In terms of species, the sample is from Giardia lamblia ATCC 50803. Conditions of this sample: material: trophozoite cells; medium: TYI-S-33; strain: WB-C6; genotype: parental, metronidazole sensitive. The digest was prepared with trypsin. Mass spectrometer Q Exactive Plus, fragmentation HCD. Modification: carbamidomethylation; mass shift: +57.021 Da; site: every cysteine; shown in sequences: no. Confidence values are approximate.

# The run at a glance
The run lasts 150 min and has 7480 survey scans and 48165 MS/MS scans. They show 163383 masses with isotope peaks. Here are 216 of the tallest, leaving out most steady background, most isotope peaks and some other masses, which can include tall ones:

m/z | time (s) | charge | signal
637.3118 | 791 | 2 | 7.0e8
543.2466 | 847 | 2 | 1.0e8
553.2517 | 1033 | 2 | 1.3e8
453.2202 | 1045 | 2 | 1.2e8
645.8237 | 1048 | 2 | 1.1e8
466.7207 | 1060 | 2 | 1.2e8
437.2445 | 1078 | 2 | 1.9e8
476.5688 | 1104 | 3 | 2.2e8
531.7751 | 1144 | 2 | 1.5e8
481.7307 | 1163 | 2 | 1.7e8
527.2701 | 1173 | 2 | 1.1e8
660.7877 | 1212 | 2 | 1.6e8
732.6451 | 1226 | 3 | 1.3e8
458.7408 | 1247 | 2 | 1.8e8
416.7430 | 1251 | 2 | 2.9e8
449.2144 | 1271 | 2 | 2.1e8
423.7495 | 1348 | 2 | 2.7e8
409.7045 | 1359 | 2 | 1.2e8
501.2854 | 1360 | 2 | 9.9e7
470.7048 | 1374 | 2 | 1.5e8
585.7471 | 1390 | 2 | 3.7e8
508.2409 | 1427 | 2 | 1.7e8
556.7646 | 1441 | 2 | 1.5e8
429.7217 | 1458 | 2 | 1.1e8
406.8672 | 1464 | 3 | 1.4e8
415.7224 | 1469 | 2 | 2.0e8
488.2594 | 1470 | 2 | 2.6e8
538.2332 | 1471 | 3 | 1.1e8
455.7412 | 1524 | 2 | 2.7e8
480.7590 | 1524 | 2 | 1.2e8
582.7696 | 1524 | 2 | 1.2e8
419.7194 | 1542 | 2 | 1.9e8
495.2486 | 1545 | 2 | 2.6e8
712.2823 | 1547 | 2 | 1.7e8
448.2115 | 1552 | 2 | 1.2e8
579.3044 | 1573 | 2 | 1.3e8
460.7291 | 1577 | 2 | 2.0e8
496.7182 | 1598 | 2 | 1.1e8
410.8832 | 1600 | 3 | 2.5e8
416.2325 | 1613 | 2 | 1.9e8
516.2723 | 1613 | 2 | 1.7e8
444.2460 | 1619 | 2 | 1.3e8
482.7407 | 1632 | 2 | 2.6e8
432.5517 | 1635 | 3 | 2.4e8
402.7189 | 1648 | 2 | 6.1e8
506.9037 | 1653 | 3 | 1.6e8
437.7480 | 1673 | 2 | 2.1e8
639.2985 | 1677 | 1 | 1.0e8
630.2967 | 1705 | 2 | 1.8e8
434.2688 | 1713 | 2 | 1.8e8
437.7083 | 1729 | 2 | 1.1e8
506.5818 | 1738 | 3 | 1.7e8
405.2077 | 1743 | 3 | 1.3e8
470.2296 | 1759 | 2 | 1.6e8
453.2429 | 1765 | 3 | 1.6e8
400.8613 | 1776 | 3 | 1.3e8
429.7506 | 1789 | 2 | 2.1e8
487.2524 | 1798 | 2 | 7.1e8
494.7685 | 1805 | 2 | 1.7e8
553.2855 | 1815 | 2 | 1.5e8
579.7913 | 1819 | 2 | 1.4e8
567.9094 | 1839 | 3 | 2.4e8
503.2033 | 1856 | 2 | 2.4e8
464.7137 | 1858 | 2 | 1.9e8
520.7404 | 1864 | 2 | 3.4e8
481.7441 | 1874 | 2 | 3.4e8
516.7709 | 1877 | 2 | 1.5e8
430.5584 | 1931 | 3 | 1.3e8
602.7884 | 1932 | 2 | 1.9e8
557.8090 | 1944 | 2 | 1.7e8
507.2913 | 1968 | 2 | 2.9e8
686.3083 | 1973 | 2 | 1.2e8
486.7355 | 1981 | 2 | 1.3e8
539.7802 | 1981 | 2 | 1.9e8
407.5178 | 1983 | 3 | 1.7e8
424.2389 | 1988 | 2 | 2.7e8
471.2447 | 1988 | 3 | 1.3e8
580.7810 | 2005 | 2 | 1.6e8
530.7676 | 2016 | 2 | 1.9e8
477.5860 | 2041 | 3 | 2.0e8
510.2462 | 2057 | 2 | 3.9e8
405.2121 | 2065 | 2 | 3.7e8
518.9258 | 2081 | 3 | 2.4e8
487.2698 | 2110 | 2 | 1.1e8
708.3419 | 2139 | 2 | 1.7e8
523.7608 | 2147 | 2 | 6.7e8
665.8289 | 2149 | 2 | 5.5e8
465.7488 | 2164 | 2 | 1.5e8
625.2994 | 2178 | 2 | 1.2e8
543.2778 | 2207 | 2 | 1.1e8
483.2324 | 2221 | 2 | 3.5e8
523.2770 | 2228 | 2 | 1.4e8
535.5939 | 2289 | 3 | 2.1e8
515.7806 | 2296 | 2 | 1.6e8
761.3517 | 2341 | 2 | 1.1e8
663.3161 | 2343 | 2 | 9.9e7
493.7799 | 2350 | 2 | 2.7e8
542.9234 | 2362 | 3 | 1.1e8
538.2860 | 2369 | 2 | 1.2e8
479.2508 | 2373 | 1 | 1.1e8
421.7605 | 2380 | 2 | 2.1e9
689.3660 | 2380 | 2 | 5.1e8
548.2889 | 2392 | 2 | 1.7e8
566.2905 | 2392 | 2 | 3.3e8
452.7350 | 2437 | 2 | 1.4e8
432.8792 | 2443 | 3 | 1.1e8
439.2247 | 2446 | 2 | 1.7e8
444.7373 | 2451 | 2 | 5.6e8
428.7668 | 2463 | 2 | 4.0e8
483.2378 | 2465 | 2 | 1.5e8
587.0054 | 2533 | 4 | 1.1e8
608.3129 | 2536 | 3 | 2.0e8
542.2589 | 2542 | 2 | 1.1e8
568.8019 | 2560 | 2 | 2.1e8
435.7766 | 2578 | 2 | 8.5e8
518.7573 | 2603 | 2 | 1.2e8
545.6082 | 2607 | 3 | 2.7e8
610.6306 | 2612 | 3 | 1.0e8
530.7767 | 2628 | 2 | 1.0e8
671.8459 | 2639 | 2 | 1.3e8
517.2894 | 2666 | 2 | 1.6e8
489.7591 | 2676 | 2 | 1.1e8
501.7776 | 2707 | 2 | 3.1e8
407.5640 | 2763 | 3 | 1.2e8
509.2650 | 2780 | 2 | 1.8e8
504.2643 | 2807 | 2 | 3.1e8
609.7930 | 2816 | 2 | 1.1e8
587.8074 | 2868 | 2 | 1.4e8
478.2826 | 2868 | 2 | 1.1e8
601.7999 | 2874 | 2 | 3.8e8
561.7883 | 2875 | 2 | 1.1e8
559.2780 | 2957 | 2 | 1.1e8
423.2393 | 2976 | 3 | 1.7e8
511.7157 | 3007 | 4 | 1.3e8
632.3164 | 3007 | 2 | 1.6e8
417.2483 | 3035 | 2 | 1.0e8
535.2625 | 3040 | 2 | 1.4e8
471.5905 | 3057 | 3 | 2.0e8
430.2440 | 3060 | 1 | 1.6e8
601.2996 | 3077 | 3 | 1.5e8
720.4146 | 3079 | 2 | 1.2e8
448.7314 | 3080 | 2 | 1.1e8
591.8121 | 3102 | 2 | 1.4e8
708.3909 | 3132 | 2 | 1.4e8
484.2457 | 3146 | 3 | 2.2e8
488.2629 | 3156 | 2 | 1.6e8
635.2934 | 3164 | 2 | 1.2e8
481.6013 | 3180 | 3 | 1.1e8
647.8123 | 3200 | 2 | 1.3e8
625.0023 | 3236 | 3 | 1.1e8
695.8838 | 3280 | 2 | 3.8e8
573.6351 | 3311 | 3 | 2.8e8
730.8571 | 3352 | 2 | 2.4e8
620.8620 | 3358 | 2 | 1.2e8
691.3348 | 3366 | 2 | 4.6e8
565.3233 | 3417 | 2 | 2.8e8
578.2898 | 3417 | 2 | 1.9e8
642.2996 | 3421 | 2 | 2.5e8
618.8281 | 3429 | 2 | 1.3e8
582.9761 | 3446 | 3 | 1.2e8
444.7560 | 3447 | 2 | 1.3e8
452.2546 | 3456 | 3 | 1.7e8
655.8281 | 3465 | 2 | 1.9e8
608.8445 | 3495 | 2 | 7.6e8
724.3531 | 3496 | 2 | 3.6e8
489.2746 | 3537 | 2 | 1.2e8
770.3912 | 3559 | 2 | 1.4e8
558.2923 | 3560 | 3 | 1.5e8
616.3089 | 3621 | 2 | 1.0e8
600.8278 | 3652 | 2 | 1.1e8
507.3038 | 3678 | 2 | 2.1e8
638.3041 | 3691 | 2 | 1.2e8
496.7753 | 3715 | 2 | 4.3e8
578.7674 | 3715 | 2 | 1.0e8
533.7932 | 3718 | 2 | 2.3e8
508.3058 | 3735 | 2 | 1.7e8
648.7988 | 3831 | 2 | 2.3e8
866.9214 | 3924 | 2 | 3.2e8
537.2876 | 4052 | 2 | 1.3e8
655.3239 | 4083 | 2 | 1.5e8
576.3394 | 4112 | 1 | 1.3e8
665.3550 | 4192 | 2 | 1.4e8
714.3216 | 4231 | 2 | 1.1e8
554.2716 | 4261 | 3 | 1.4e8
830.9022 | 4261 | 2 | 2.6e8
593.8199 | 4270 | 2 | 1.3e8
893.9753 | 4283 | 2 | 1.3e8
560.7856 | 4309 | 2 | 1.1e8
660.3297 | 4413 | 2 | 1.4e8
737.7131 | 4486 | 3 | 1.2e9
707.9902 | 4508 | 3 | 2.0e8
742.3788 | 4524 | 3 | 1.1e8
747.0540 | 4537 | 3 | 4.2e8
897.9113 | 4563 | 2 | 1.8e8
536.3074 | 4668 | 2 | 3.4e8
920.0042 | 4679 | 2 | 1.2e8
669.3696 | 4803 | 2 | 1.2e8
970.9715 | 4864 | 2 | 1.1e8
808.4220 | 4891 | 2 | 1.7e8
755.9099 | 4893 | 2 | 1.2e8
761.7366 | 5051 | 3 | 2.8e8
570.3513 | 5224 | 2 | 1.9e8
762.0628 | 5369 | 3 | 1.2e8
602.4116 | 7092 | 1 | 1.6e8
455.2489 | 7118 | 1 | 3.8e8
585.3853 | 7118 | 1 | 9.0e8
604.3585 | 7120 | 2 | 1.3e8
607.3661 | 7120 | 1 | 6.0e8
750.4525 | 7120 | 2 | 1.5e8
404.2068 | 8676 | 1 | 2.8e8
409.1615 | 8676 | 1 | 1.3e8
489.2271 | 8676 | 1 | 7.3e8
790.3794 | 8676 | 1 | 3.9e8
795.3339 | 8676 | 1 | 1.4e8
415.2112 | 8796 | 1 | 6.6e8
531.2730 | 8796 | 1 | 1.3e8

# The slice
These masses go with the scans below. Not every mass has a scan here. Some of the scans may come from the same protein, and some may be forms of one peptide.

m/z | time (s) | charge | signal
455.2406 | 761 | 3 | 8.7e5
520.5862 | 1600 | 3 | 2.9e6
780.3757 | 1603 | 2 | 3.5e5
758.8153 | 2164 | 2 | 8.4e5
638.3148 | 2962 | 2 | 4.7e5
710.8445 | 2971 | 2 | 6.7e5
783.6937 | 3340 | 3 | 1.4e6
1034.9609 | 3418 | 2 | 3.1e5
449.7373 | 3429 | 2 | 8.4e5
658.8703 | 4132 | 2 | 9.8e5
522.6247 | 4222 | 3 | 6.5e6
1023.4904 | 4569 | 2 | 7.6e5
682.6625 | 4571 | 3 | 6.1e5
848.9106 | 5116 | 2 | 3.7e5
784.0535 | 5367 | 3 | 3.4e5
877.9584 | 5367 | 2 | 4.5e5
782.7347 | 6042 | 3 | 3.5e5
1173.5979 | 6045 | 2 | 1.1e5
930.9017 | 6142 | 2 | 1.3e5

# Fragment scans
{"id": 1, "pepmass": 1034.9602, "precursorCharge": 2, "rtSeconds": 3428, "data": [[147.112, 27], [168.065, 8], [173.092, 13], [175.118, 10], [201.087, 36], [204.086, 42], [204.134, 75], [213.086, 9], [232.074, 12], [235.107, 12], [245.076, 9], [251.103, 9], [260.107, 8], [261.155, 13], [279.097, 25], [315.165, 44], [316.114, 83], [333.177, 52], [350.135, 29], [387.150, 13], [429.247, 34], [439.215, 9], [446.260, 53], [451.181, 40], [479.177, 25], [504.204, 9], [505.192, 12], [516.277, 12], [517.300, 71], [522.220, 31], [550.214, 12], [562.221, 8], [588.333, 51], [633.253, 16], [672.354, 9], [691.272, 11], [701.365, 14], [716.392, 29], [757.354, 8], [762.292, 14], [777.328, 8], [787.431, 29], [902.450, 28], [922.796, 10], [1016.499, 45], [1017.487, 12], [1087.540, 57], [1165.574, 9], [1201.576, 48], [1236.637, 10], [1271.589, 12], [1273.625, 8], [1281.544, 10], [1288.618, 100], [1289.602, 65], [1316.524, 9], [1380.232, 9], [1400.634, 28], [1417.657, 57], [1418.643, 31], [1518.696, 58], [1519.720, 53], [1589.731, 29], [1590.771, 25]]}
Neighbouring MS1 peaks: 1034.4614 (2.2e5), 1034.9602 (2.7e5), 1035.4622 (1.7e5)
Assignments: 147.112 -> y1; 173.092 -> a2; 201.087 -> b2; 204.134 -> y2; 235.107 -> int YA; 245.076 -> int ED; 251.103 -> int DY-28; 279.097 -> int DY; 315.165 -> y3-18; 316.114 -> b3; 333.177 -> y3; 350.135 -> int DYA; 446.260 -> y4; 451.181 -> a4; 479.177 -> b4; 517.300 -> y5; 522.220 -> a5; 550.214 -> b5; 588.333 -> y6; 633.253 -> b6-18; 716.392 -> y7; 762.292 -> b7-18; 787.431 -> y8; 902.450 -> y9; 1016.499 -> y10; 1087.540 -> y11; 1201.576 -> y12; 1271.589 -> y13-17; 1288.618 -> y13; 1400.634 -> y14-17; 1417.657 -> y14; 1518.696 -> y15; 1589.731 -> y16
Plausible peptides:
1. AEDYATESNANDAQAALEGK at M+1 (0.99)
Protein: Kinase, NEK (GL50803_0017318, A8B3E4)

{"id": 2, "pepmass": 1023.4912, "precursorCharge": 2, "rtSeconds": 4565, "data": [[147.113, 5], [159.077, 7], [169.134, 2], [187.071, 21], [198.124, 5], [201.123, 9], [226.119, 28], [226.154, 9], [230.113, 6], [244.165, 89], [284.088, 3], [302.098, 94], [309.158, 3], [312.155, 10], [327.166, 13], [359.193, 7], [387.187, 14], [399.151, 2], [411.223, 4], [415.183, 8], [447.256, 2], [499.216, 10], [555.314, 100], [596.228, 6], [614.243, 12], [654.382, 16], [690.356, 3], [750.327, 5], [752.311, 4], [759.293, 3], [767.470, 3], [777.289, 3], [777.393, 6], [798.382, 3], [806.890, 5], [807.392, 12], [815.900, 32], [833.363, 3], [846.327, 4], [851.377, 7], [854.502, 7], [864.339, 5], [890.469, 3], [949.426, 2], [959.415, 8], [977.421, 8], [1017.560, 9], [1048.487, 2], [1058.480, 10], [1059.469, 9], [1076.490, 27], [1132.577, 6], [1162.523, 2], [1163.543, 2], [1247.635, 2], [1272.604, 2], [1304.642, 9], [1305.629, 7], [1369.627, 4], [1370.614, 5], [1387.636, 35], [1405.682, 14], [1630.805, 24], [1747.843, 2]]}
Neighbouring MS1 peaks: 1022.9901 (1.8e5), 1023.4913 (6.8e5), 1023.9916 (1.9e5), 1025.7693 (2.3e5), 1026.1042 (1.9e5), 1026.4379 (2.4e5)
Assignments: 147.113 -> y1; 159.077 -> a2; 187.071 -> b2; 198.124 -> int PQ-28; 201.123 -> int SI; 226.119 -> int PQ; 226.154 -> y2-18; 230.113 -> int QT; 244.165 -> y2; 284.088 -> b3-18; 302.098 -> b3; 309.158 -> int PQT-18; 312.155 -> int PVD; 327.166 -> int PQT; 359.193 -> y3; 387.187 -> a4; 411.223 -> int VPVD; 415.183 -> b4; 499.216 -> int PQTGD; 555.314 -> y5; 614.243 -> int PQTGDD; 654.382 -> y6; 767.470 -> y7; 806.890 -> y15-18(2+); 807.392 -> y15-17(2+); 815.900 -> y15(2+); 854.502 -> y8; 1017.560 -> y9; 1132.577 -> y10; 1304.642 -> y12; 1405.682 -> y13; 1630.805 -> y15
Plausible peptides:
1. DADIPQTGDDYSIVPVDPK at M+1 (0.99)
Protein: Kinase, NEK (GL50803_0017318, A8B3E4)

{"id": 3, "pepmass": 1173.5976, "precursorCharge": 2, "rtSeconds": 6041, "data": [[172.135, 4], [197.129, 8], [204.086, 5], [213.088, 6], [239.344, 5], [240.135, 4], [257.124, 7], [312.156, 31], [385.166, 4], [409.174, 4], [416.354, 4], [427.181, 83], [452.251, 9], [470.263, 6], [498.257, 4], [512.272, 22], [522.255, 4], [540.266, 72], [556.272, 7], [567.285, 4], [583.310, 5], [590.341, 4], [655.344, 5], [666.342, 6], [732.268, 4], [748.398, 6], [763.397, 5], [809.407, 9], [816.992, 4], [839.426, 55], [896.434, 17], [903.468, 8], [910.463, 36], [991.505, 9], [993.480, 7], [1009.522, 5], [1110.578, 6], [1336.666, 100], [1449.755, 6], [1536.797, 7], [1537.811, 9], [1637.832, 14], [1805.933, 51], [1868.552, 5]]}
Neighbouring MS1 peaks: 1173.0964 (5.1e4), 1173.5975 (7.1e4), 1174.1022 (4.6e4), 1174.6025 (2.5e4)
Assignments: 197.129 -> int PV; 213.088 -> b2; 257.124 -> y2; 312.156 -> b3; 409.174 -> b4-18; 427.181 -> b4; 470.263 -> int PATSL; 498.257 -> int PESIA; 512.272 -> a5; 522.255 -> b5-18; 540.266 -> b5; 556.272 -> y5; 583.310 -> int PSVDLA; 655.344 -> y6; 809.407 -> b8; 839.426 -> y8; 896.434 -> b9; 903.468 -> y18(2+); 910.463 -> y9; 991.505 -> b10-18; 1009.522 -> b10; 1110.578 -> y11; 1336.666 -> y13; 1449.755 -> y14; 1536.797 -> y15; 1537.811 -> y15 M+1; 1637.832 -> y16; 1805.933 -> y18
Plausible peptides:
1. DPVDLPATSLPESIAPSVDLATH at M+1 (0.99)
Protein: Uncharacterized protein (GL50803_0090665, A0A644FBJ4)

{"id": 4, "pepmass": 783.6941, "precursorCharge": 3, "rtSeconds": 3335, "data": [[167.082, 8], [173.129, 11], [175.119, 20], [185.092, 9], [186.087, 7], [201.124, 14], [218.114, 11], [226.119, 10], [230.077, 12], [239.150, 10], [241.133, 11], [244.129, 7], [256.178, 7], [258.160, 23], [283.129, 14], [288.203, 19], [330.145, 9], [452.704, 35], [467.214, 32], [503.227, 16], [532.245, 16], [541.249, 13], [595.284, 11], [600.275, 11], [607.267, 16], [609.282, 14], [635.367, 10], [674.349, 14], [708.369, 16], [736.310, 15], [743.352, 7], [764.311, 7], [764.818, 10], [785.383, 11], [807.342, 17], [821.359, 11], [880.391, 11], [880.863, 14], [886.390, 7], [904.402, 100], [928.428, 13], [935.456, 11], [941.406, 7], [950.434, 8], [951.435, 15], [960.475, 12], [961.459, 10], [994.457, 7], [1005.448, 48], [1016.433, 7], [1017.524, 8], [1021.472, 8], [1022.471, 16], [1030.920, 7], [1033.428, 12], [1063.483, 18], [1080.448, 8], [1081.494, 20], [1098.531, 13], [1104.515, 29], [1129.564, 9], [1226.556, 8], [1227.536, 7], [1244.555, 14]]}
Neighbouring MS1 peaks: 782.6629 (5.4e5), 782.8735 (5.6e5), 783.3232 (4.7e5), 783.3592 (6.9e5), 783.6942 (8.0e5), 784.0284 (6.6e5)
Assignments: 173.129 -> int VT-28; 175.119 -> y1; 201.124 -> int VT; 230.077 -> int DN; 452.704 -> y8(2+); 503.227 -> y9(2+); 532.245 -> b11-18(2+); 541.249 -> b11(2+); 595.284 -> b6; 607.267 -> y5; 708.369 -> b7; 736.310 -> y6; 807.342 -> y7; 886.390 -> y8-18; 904.402 -> y8; 994.457 -> b10; 1005.448 -> y9; 1063.483 -> b11-18; 1081.494 -> b11; 1104.515 -> y10; 1227.536 -> b12-17; 1244.555 -> b12
Plausible peptides:
1. ASGHELLGDNSYVTPAESETDR at M+1 (0.99)
Protein: Kinase, NEK (GL50803_0017318, A8B3E4)

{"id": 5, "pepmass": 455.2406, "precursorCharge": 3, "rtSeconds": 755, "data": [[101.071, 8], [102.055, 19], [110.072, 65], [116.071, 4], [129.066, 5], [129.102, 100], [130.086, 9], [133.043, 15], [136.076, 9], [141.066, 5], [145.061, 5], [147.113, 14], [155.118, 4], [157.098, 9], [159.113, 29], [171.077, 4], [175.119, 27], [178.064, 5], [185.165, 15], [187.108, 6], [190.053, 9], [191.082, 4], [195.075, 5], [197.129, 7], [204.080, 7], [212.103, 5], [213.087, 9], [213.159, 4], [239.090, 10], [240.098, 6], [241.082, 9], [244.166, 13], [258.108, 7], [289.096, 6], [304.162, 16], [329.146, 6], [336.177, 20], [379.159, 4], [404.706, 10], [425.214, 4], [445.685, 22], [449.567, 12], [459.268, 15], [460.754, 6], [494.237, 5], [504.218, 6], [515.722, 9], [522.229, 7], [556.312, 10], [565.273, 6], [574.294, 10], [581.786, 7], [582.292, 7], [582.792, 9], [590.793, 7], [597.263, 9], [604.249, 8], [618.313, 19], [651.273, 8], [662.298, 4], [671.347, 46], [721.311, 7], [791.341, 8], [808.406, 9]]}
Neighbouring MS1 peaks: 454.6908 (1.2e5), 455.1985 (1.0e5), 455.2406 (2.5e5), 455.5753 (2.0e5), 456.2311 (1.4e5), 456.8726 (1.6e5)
Assignments: 102.055 -> E immonium; 110.072 -> H immonium; 175.119 -> y1; 240.098 -> int AGE-18; 258.108 -> int AGE; 329.146 -> int AGEA; 336.177 -> y6(2+); 404.706 -> y7(2+); 449.567 -> precursor-17(3+); 459.268 -> y4; 556.312 -> b6; 574.294 -> y5; 582.792 -> y11(2+); 618.313 -> y12(2+); 671.347 -> y6; 808.406 -> y7
Plausible peptides:
1. KAGEAVHPDANVR (0.99)
Protein: Cell motility MEMO family protein (GL50803_00112932, A0A644EXP1)

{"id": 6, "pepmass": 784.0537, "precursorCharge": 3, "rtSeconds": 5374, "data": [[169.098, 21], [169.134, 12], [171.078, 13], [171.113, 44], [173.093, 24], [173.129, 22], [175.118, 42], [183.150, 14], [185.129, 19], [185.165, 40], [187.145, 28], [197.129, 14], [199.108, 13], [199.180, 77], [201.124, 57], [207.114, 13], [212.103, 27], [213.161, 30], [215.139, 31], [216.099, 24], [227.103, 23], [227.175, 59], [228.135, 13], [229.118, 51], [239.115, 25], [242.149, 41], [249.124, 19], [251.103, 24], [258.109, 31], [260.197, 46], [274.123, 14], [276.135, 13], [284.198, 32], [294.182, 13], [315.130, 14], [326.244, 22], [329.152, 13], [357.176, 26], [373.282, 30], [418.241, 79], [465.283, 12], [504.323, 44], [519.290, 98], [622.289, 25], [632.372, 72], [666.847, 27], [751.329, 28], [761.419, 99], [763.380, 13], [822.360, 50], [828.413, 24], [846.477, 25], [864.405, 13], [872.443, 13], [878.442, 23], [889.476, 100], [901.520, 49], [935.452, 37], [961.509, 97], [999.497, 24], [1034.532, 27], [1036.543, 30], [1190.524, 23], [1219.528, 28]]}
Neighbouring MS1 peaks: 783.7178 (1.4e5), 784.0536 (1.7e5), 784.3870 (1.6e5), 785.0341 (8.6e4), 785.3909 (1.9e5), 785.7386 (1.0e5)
Assignments: 171.113 -> b2; 175.118 -> y1; 284.198 -> b3; 315.130 -> int QGE; 357.176 -> int QLD; 418.241 -> y4; 519.290 -> y5; 632.372 -> y6; 761.419 -> y7; 872.443 -> y8-17; 889.476 -> y8; 1036.543 -> y9
Plausible peptides:
1. AVLQGEQLDGSDTFQELTGSVR (0.90)
Protein: Uncharacterized protein (GL50803_0090665, A0A644FBJ4)

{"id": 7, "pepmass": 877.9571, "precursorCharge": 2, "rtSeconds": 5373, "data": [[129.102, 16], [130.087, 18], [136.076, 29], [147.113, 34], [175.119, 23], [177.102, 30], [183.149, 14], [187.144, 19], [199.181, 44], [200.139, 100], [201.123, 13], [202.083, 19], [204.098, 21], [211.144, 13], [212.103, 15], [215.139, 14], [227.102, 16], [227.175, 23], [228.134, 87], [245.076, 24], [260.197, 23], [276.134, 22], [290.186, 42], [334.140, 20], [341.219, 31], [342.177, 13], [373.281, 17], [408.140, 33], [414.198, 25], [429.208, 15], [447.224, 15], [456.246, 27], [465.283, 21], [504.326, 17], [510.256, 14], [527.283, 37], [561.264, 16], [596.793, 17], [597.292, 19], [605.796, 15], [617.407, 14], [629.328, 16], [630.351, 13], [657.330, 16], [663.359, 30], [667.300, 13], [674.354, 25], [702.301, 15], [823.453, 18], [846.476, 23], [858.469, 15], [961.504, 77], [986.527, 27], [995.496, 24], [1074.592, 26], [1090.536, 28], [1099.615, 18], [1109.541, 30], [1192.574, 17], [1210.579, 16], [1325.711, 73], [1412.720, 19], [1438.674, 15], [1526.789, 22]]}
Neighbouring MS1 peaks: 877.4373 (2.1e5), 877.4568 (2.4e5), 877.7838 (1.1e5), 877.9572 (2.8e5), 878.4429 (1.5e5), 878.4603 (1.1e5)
Assignments: 175.119 -> y1; 200.139 -> a2; 228.134 -> b2; 342.177 -> b3; 429.208 -> b4; 456.246 -> int LQDV; 630.351 -> y5; 663.359 -> y11(2+); 858.469 -> y7; 986.527 -> y8; 1099.615 -> y9; 1325.711 -> y11; 1412.720 -> y12; 1526.789 -> y13
Plausible peptides:
1. NINSPEIQDLQDVLR at M+1 (0.99)
Protein: Uncharacterized protein (GL50803_0090665, A0A644FBJ4)

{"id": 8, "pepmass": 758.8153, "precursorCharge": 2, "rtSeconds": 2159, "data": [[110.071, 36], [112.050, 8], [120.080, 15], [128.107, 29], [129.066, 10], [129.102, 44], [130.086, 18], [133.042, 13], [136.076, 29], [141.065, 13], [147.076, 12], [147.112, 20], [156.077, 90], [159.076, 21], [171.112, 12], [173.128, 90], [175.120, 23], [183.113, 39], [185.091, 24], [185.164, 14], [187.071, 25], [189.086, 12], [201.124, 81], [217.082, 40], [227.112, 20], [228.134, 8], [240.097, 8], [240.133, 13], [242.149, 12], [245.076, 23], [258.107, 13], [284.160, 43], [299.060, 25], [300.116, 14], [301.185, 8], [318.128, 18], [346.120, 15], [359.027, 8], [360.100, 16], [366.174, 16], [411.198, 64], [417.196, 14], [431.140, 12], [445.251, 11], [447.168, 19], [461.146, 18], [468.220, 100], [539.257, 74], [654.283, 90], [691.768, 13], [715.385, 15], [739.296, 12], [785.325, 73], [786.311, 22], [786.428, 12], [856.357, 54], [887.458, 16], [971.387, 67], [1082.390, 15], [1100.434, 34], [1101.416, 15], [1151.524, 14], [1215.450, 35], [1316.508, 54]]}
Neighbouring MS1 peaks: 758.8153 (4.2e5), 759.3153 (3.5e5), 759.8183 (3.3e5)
Assignments: 110.071 -> H immonium; 129.066 -> int AG; 141.065 -> int SA-18; 156.077 -> y1; 159.076 -> int SA; 173.128 -> a2; 183.113 -> b2-18; 185.091 -> int PS; 187.071 -> int DA; 189.086 -> int TD-28; 201.124 -> b2; 217.082 -> int TD; 227.112 -> y2; 245.076 -> int DE; 284.160 -> b3-18; 300.116 -> int TTD-18; 318.128 -> int TTD; 411.198 -> y4; 417.196 -> b4; 431.140 -> int DEDA; 468.220 -> y5; 539.257 -> y6; 654.283 -> y7; 785.325 -> y8; 856.357 -> y9; 971.387 -> y10; 1100.434 -> y11; 1215.450 -> y12; 1316.508 -> y13
Plausible peptides:
1. VTTDEDAMDAGPSAH (0.99)
Protein: Uncharacterized protein (GL50803_0090665, A0A644FBJ4)

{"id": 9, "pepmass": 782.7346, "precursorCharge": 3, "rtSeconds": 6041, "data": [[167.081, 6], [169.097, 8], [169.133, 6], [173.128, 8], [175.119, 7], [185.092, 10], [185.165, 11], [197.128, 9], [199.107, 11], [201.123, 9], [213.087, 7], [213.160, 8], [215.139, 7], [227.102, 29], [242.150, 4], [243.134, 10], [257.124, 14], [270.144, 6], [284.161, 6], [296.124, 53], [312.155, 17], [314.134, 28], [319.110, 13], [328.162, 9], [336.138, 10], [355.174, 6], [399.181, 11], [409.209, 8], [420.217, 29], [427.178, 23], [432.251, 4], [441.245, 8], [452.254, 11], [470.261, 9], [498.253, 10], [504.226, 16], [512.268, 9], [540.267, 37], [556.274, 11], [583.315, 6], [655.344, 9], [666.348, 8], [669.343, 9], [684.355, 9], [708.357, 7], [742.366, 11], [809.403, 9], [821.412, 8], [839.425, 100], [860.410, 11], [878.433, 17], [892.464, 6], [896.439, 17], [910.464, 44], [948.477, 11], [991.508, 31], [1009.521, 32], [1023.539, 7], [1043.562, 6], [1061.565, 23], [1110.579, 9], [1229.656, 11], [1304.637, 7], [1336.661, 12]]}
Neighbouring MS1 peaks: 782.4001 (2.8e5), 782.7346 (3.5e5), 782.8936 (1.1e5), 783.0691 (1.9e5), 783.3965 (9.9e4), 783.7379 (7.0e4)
Assignments: 169.097 -> int PA; 169.133 -> int PV-28; 173.128 -> int SL-28; 185.092 -> a2; 197.128 -> int PV; 199.107 -> int PE-28; 201.123 -> int SL; 213.087 -> b2; 227.102 -> int PE; 257.124 -> y2; 270.144 -> int PAT; 284.161 -> a3; 296.124 -> int PES-18; 312.155 -> b3; 314.134 -> int PES; 328.162 -> y3; 420.217 -> y8(2+); 427.178 -> b4; 441.245 -> y4; 470.261 -> int PATSL; 498.253 -> int PESIA; 512.268 -> a5; 540.267 -> b5; 556.274 -> y5; 655.344 -> y6; 708.357 -> b7; 742.366 -> y7; 809.403 -> b8; 821.412 -> y8-18; 839.425 -> y8; 878.433 -> b9-18; 896.439 -> b9; 910.464 -> y9; 991.508 -> b10-18; 1009.521 -> b10; 1023.539 -> y10; 1110.579 -> y11; 1304.637 -> b13-18; 1336.661 -> y13
Plausible peptides:
1. DPVDLPATSLPESIAPSVDLATH at M+1 (0.99)
Protein: Uncharacterized protein (GL50803_0090665, A0A644FBJ4)

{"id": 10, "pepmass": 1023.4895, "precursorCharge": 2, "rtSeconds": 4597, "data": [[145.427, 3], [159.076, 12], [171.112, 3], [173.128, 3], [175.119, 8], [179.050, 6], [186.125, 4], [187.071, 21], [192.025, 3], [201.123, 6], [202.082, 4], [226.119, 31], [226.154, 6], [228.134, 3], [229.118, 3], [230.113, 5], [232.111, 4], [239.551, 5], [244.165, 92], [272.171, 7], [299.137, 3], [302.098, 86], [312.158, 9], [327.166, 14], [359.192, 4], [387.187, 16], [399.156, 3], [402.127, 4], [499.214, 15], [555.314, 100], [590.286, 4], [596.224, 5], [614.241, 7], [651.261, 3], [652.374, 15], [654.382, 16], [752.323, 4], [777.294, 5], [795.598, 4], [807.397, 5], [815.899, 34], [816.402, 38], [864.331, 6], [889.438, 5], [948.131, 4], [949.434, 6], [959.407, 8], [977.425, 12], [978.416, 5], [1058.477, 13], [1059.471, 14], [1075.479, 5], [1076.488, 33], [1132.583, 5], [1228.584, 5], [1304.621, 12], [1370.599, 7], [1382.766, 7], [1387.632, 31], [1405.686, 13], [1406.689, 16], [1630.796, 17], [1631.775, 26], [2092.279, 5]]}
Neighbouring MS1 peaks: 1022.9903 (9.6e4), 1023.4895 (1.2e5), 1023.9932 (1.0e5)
Assignments: 159.076 -> a2; 173.128 -> int SI-28; 187.071 -> b2; 201.123 -> int SI; 226.119 -> int PQ; 226.154 -> y2-18; 229.118 -> int DI; 230.113 -> int QT; 244.165 -> y2; 302.098 -> b3; 312.158 -> int PVD; 327.166 -> int PQT; 359.192 -> y3; 499.214 -> int PQTGD; 555.314 -> y5; 614.241 -> int PQTGDD; 654.382 -> y6; 815.899 -> y15(2+); 816.402 -> y15(2+) M+1; 1132.583 -> y10; 1405.686 -> y13; 1406.689 -> y13 M+1; 1630.796 -> y15
Plausible peptides:
1. DADIPQTGDDYSIVPVDPK at M+1 (0.99)
Protein: Kinase, NEK (GL50803_0017318, A8B3E4)

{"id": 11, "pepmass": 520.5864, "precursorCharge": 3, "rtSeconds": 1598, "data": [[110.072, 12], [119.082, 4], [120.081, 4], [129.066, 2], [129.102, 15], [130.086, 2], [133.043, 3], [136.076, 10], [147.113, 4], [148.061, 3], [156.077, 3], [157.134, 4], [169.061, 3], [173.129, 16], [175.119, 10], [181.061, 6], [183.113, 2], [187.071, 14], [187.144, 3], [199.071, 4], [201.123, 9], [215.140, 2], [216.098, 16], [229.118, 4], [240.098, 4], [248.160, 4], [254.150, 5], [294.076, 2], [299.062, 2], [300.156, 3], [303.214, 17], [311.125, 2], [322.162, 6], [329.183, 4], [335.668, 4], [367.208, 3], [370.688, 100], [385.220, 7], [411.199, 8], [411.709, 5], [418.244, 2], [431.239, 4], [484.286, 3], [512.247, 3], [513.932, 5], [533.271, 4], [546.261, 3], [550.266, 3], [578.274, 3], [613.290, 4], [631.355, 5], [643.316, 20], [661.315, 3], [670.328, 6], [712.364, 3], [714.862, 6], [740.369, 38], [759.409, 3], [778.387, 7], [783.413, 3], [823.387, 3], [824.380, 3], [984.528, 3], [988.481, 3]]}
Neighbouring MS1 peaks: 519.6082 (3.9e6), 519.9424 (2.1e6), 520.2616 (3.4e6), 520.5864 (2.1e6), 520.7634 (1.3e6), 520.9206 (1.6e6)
Assignments: 110.072 -> H immonium; 120.081 -> F immonium; 129.102 -> y1-18; 130.086 -> y1-17; 147.113 -> y1; 199.071 -> b2-17; 216.098 -> b2; 248.160 -> y2; 367.208 -> y3-18; 385.220 -> y3; 484.286 -> y4; 550.266 -> y9-17(2+); 631.355 -> y5; 759.409 -> y6; 988.481 -> y8
Plausible peptides:
1. SQVEQNDQFVHTK (0.99)
Protein: Kinase, NEK (GL50803_0017318, A8B3E4)

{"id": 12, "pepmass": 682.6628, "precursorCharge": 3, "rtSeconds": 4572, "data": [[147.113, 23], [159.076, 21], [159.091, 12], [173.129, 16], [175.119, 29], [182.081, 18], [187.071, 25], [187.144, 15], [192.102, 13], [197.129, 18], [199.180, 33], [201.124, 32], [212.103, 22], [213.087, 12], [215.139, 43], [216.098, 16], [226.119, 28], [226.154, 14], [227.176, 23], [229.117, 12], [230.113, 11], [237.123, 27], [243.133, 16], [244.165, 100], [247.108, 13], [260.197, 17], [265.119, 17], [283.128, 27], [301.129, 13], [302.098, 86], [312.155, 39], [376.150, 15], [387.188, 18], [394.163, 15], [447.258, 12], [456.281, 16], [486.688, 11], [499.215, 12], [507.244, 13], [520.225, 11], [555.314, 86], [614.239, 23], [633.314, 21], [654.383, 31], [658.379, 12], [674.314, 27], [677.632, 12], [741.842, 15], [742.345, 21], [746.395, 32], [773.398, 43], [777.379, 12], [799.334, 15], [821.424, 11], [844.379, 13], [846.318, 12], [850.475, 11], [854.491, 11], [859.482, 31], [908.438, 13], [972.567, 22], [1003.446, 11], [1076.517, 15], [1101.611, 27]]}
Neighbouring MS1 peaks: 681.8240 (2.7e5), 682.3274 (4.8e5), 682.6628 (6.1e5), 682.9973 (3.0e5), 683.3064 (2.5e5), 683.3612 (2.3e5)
Assignments: 147.113 -> y1; 159.076 -> a2; 187.071 -> b2; 226.154 -> y2-18; 244.165 -> y2; 302.098 -> b3; 312.155 -> int PVD; 499.215 -> int PQTGD; 555.314 -> y5; 614.239 -> int PQTGDD; 654.383 -> y6; 854.491 -> y8
Plausible peptides:
1. DADIPQTGDDYSIVPVDPK at M+1 (0.90)
Protein: Kinase, NEK (GL50803_0017318, A8B3E4)

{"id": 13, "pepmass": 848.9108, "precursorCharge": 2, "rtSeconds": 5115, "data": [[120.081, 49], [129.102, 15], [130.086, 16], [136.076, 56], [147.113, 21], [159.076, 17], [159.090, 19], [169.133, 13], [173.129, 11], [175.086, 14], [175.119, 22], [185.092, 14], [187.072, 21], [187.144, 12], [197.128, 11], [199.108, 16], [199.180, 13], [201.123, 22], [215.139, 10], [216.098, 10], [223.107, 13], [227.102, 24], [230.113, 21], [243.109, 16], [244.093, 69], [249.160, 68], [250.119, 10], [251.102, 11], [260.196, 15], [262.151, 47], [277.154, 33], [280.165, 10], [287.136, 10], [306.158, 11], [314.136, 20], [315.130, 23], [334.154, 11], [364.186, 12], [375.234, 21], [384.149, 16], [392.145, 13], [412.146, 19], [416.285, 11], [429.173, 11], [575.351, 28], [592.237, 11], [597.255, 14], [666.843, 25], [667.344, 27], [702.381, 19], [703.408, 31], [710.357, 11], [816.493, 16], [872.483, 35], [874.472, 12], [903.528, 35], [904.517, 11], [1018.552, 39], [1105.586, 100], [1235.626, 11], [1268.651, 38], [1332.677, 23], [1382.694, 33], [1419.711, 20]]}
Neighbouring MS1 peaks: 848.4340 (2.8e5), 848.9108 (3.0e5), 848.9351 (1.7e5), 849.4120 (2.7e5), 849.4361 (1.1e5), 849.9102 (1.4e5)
Assignments: 136.076 -> Y immonium; 159.076 -> a2; 173.129 -> int SL-28; 175.119 -> y1; 187.072 -> b2; 201.123 -> int SL; 216.098 -> a3; 223.107 -> int YS-28; 243.109 -> int GAN; 244.093 -> b3; 251.102 -> int YS; 262.151 -> y2; 287.136 -> a4; 315.130 -> b4; 375.234 -> y3; 412.146 -> b5-17; 429.173 -> b5; 575.351 -> y5; 592.237 -> b6; 703.408 -> y6; 816.493 -> y7; 903.528 -> y8; 1018.552 -> y9; 1105.586 -> y10; 1268.651 -> y11; 1382.694 -> y12
Plausible peptides:
1. DAGANYSDSLQSLISR (0.99)
Protein: Kinase, NEK (GL50803_0017318, A8B3E4)

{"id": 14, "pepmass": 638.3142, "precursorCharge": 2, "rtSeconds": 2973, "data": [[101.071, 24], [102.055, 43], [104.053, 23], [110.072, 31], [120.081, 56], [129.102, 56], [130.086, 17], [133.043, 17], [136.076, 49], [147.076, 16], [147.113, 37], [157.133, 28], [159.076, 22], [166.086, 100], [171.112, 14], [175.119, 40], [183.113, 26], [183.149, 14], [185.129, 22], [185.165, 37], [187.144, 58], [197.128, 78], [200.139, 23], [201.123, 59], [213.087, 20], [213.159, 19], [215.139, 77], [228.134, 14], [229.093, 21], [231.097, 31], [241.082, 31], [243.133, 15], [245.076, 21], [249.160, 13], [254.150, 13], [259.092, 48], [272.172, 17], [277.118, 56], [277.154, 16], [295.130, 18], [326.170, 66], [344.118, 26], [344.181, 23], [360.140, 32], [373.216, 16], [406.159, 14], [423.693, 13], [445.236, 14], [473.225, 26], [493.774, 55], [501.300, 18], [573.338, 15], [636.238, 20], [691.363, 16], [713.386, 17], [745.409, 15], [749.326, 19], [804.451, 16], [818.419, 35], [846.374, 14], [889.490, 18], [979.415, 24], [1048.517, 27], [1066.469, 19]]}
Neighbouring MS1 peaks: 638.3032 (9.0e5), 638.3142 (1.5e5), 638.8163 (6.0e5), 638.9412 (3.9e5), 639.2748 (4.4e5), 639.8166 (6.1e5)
Assignments: 104.053 -> M immonium; 175.119 -> y1; 229.093 -> b2; 272.172 -> y2; 344.118 -> b3; 344.181 -> y6-17(2+); 373.216 -> y3; 573.338 -> y5; 818.419 -> y7
Plausible peptides:
1. NNDINMSITPR at M+1 (0.80)
2. another sequence or form (0.20)
Protein: Kinase, NEK (GL50803_0017318, A8B3E4), if the peptide is right

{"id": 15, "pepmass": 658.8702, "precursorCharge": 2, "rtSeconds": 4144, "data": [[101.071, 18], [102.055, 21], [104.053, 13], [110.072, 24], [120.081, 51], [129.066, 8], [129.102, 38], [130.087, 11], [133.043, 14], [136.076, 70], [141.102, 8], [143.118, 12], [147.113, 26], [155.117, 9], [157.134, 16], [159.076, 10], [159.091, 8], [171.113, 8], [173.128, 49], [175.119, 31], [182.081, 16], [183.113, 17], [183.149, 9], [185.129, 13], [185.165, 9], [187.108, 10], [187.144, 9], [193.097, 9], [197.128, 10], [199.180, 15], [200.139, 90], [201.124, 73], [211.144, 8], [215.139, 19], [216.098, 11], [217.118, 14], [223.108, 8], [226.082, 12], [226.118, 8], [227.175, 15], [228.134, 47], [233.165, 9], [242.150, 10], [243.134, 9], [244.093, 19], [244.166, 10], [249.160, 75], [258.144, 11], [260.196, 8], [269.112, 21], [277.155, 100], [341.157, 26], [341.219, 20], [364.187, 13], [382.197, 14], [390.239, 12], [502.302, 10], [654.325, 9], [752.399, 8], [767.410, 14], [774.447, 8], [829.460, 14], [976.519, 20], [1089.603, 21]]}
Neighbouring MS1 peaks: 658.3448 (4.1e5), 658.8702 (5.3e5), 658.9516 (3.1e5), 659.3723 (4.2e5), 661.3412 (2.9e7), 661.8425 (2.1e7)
Assignments: 101.071 -> Q immonium; 120.081 -> F immonium; 129.102 -> y1-18; 130.087 -> y1-17; 147.113 -> y1; 200.139 -> a2; 228.134 -> b2; 260.196 -> y2; 341.219 -> b3; 502.302 -> y4; 829.460 -> y7; 976.519 -> y8; 1089.603 -> y9
Plausible peptides:
1. NILFNNVNQLK (0.99)
Protein: Kinase, NEK (GL50803_0017318, A8B3E4)

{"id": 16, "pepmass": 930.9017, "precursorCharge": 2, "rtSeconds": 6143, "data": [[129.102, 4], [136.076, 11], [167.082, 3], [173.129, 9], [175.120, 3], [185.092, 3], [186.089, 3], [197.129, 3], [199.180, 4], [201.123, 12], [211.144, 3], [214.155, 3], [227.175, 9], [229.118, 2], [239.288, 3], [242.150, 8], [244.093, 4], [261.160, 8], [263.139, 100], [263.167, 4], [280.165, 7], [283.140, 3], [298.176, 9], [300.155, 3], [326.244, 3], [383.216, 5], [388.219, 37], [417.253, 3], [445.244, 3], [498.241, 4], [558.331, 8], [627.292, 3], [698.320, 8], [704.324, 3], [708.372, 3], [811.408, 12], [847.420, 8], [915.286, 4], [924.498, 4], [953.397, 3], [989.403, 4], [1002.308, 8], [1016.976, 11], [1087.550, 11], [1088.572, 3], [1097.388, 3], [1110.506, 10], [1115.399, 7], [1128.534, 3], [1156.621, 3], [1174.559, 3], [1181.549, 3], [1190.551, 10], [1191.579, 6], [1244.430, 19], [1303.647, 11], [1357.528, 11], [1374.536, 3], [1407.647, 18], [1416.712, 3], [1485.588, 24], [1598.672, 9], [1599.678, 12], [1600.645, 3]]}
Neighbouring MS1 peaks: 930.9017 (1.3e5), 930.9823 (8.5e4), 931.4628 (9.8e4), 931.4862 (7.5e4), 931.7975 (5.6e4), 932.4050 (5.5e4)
Assignments: 263.139 -> y2; 915.286 -> b7; 1002.308 -> b8; 1097.388 -> b9-18; 1115.399 -> b9; 1244.430 -> b10; 1357.528 -> b11; 1485.588 -> b12; 1598.672 -> b13; 1599.678 -> b13 M+1
Plausible peptides:
1. DDCEEEHSLELQIPF (0.99)
Protein: Cell motility MEMO family protein (GL50803_00112932, A0A644EXP1)

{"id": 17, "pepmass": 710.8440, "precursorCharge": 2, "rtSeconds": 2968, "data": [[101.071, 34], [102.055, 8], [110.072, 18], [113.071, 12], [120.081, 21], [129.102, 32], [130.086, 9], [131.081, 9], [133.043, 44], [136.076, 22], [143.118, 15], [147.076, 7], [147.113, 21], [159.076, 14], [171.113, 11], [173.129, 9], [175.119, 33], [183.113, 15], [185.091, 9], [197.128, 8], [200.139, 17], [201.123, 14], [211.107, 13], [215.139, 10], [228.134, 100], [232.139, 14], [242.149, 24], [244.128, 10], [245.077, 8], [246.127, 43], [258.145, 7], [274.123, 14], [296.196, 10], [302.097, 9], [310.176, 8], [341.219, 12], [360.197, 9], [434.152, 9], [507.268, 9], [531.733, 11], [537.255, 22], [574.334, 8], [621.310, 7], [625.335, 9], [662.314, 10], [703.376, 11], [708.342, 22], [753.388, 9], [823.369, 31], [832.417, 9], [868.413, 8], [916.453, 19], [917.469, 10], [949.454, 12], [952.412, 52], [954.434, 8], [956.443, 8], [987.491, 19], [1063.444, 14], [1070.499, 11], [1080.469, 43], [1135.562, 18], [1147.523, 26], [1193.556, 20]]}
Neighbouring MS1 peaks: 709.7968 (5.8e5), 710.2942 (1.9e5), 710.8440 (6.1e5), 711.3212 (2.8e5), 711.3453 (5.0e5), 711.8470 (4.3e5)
Assignments: 101.071 -> Q immonium; 102.055 -> E immonium; 120.081 -> F immonium; 175.119 -> y1; 200.139 -> a2; 211.107 -> b2-17; 228.134 -> b2; 232.139 -> y2; 341.219 -> b3; 360.197 -> y3; 507.268 -> y4; 531.733 -> y9-18(2+); 621.310 -> y5; 708.342 -> y6; 823.369 -> y7; 952.412 -> y8; 1063.444 -> y9-17; 1080.469 -> y9; 1193.556 -> y10
Plausible peptides:
1. LNIQEDSNFQGR (0.99)
Protein: Kinase, NEK (GL50803_0017318, A8B3E4)

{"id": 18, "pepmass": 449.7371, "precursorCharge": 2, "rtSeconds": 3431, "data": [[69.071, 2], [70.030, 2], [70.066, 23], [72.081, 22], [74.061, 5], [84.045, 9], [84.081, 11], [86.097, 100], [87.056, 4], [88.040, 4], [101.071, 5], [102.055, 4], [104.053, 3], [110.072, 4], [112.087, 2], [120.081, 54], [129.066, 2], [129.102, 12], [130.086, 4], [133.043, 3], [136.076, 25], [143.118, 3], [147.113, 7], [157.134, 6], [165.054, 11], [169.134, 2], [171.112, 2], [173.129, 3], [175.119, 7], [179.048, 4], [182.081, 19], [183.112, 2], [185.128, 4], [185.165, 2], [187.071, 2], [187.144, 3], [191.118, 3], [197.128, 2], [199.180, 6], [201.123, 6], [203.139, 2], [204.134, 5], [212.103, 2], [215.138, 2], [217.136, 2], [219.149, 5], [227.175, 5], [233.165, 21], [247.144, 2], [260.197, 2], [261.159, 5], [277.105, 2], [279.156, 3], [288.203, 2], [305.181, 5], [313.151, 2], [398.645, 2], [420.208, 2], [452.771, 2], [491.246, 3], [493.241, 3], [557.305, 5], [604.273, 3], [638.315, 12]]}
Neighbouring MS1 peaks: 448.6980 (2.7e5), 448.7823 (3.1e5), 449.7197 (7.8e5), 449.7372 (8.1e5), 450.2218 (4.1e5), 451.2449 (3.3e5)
Assignments: 74.061 -> T immonium; 84.081 -> K-17 immonium; 86.097 -> L/I immonium; 88.040 -> D immonium; 120.081 -> F immonium; 129.102 -> y1-18; 130.086 -> y1-17; 147.113 -> y1; 187.071 -> int AD; 204.134 -> y2; 233.165 -> a2; 261.159 -> b2; 305.181 -> y3; 420.208 -> y4; 491.246 -> y5; 638.315 -> y6
Plausible peptides:
1. FLFADTGK (0.99)
Protein: Uncharacterized protein (GL50803_0090665, A0A644FBJ4)

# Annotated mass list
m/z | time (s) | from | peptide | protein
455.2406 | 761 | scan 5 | KAGEAVHPDANVR | Cell motility MEMO family protein (A0A644EXP1)
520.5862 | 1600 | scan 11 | SQVEQNDQFVHTK | Kinase, NEK (A8B3E4)
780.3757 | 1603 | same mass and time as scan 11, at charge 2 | SQVEQNDQFVHTK | Kinase, NEK (A8B3E4)
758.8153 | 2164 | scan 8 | VTTDEDAMDAGPSAH | Uncharacterized protein (A0A644FBJ4)
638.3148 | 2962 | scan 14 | NNDINMSITPR at M+1 (uncertain) | Kinase, NEK (A8B3E4), if the peptide is right
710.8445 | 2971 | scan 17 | LNIQEDSNFQGR | Kinase, NEK (A8B3E4)
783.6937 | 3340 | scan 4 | ASGHELLGDNSYVTPAESETDR at M+1 | Kinase, NEK (A8B3E4)
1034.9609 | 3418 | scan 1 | AEDYATESNANDAQAALEGK at M+1 | Kinase, NEK (A8B3E4)
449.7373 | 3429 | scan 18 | FLFADTGK | Uncharacterized protein (A0A644FBJ4)
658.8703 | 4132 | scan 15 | NILFNNVNQLK | Kinase, NEK (A8B3E4)
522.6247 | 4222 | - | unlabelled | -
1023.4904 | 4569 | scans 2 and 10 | DADIPQTGDDYSIVPVDPK at M+1 | Kinase, NEK (A8B3E4)
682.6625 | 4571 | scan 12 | DADIPQTGDDYSIVPVDPK at M+1 | Kinase, NEK (A8B3E4)
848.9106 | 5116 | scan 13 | DAGANYSDSLQSLISR | Kinase, NEK (A8B3E4)
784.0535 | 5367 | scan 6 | AVLQGEQLDGSDTFQELTGSVR | Uncharacterized protein (A0A644FBJ4)
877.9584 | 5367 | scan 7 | NINSPEIQDLQDVLR at M+1 | Uncharacterized protein (A0A644FBJ4)
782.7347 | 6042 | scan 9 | DPVDLPATSLPESIAPSVDLATH at M+1 | Uncharacterized protein (A0A644FBJ4)
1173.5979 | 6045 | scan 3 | DPVDLPATSLPESIAPSVDLATH at M+1 | Uncharacterized protein (A0A644FBJ4)
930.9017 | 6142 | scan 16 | DDCEEEHSLELQIPF | Cell motility MEMO family protein (A0A644EXP1)

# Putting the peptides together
- Scans 1, 2, 4, 10, 11, 12, 13, 15 and 17: 7 peptides of Kinase, NEK (GL50803_0017318, A8B3E4). These scans cover residues 168-178, 259-274, 701-719, 873-907, 924-935 and 1172-1191 of its 1230 residues. Scan 14 may belong here too.
- Scans 3, 6, 7, 8, 9 and 18: 5 peptides of Uncharacterized protein (GL50803_0090665, A0A644FBJ4). These scans cover residues 143-150, 752-773, 917-931, 935-949 and 1204-1226 of its 1226 residues.
- Scans 5 and 16: 2 peptides of Cell motility MEMO family protein (GL50803_00112932, A0A644EXP1). These scans cover residues 27-39 and 118-132 of its 285 residues.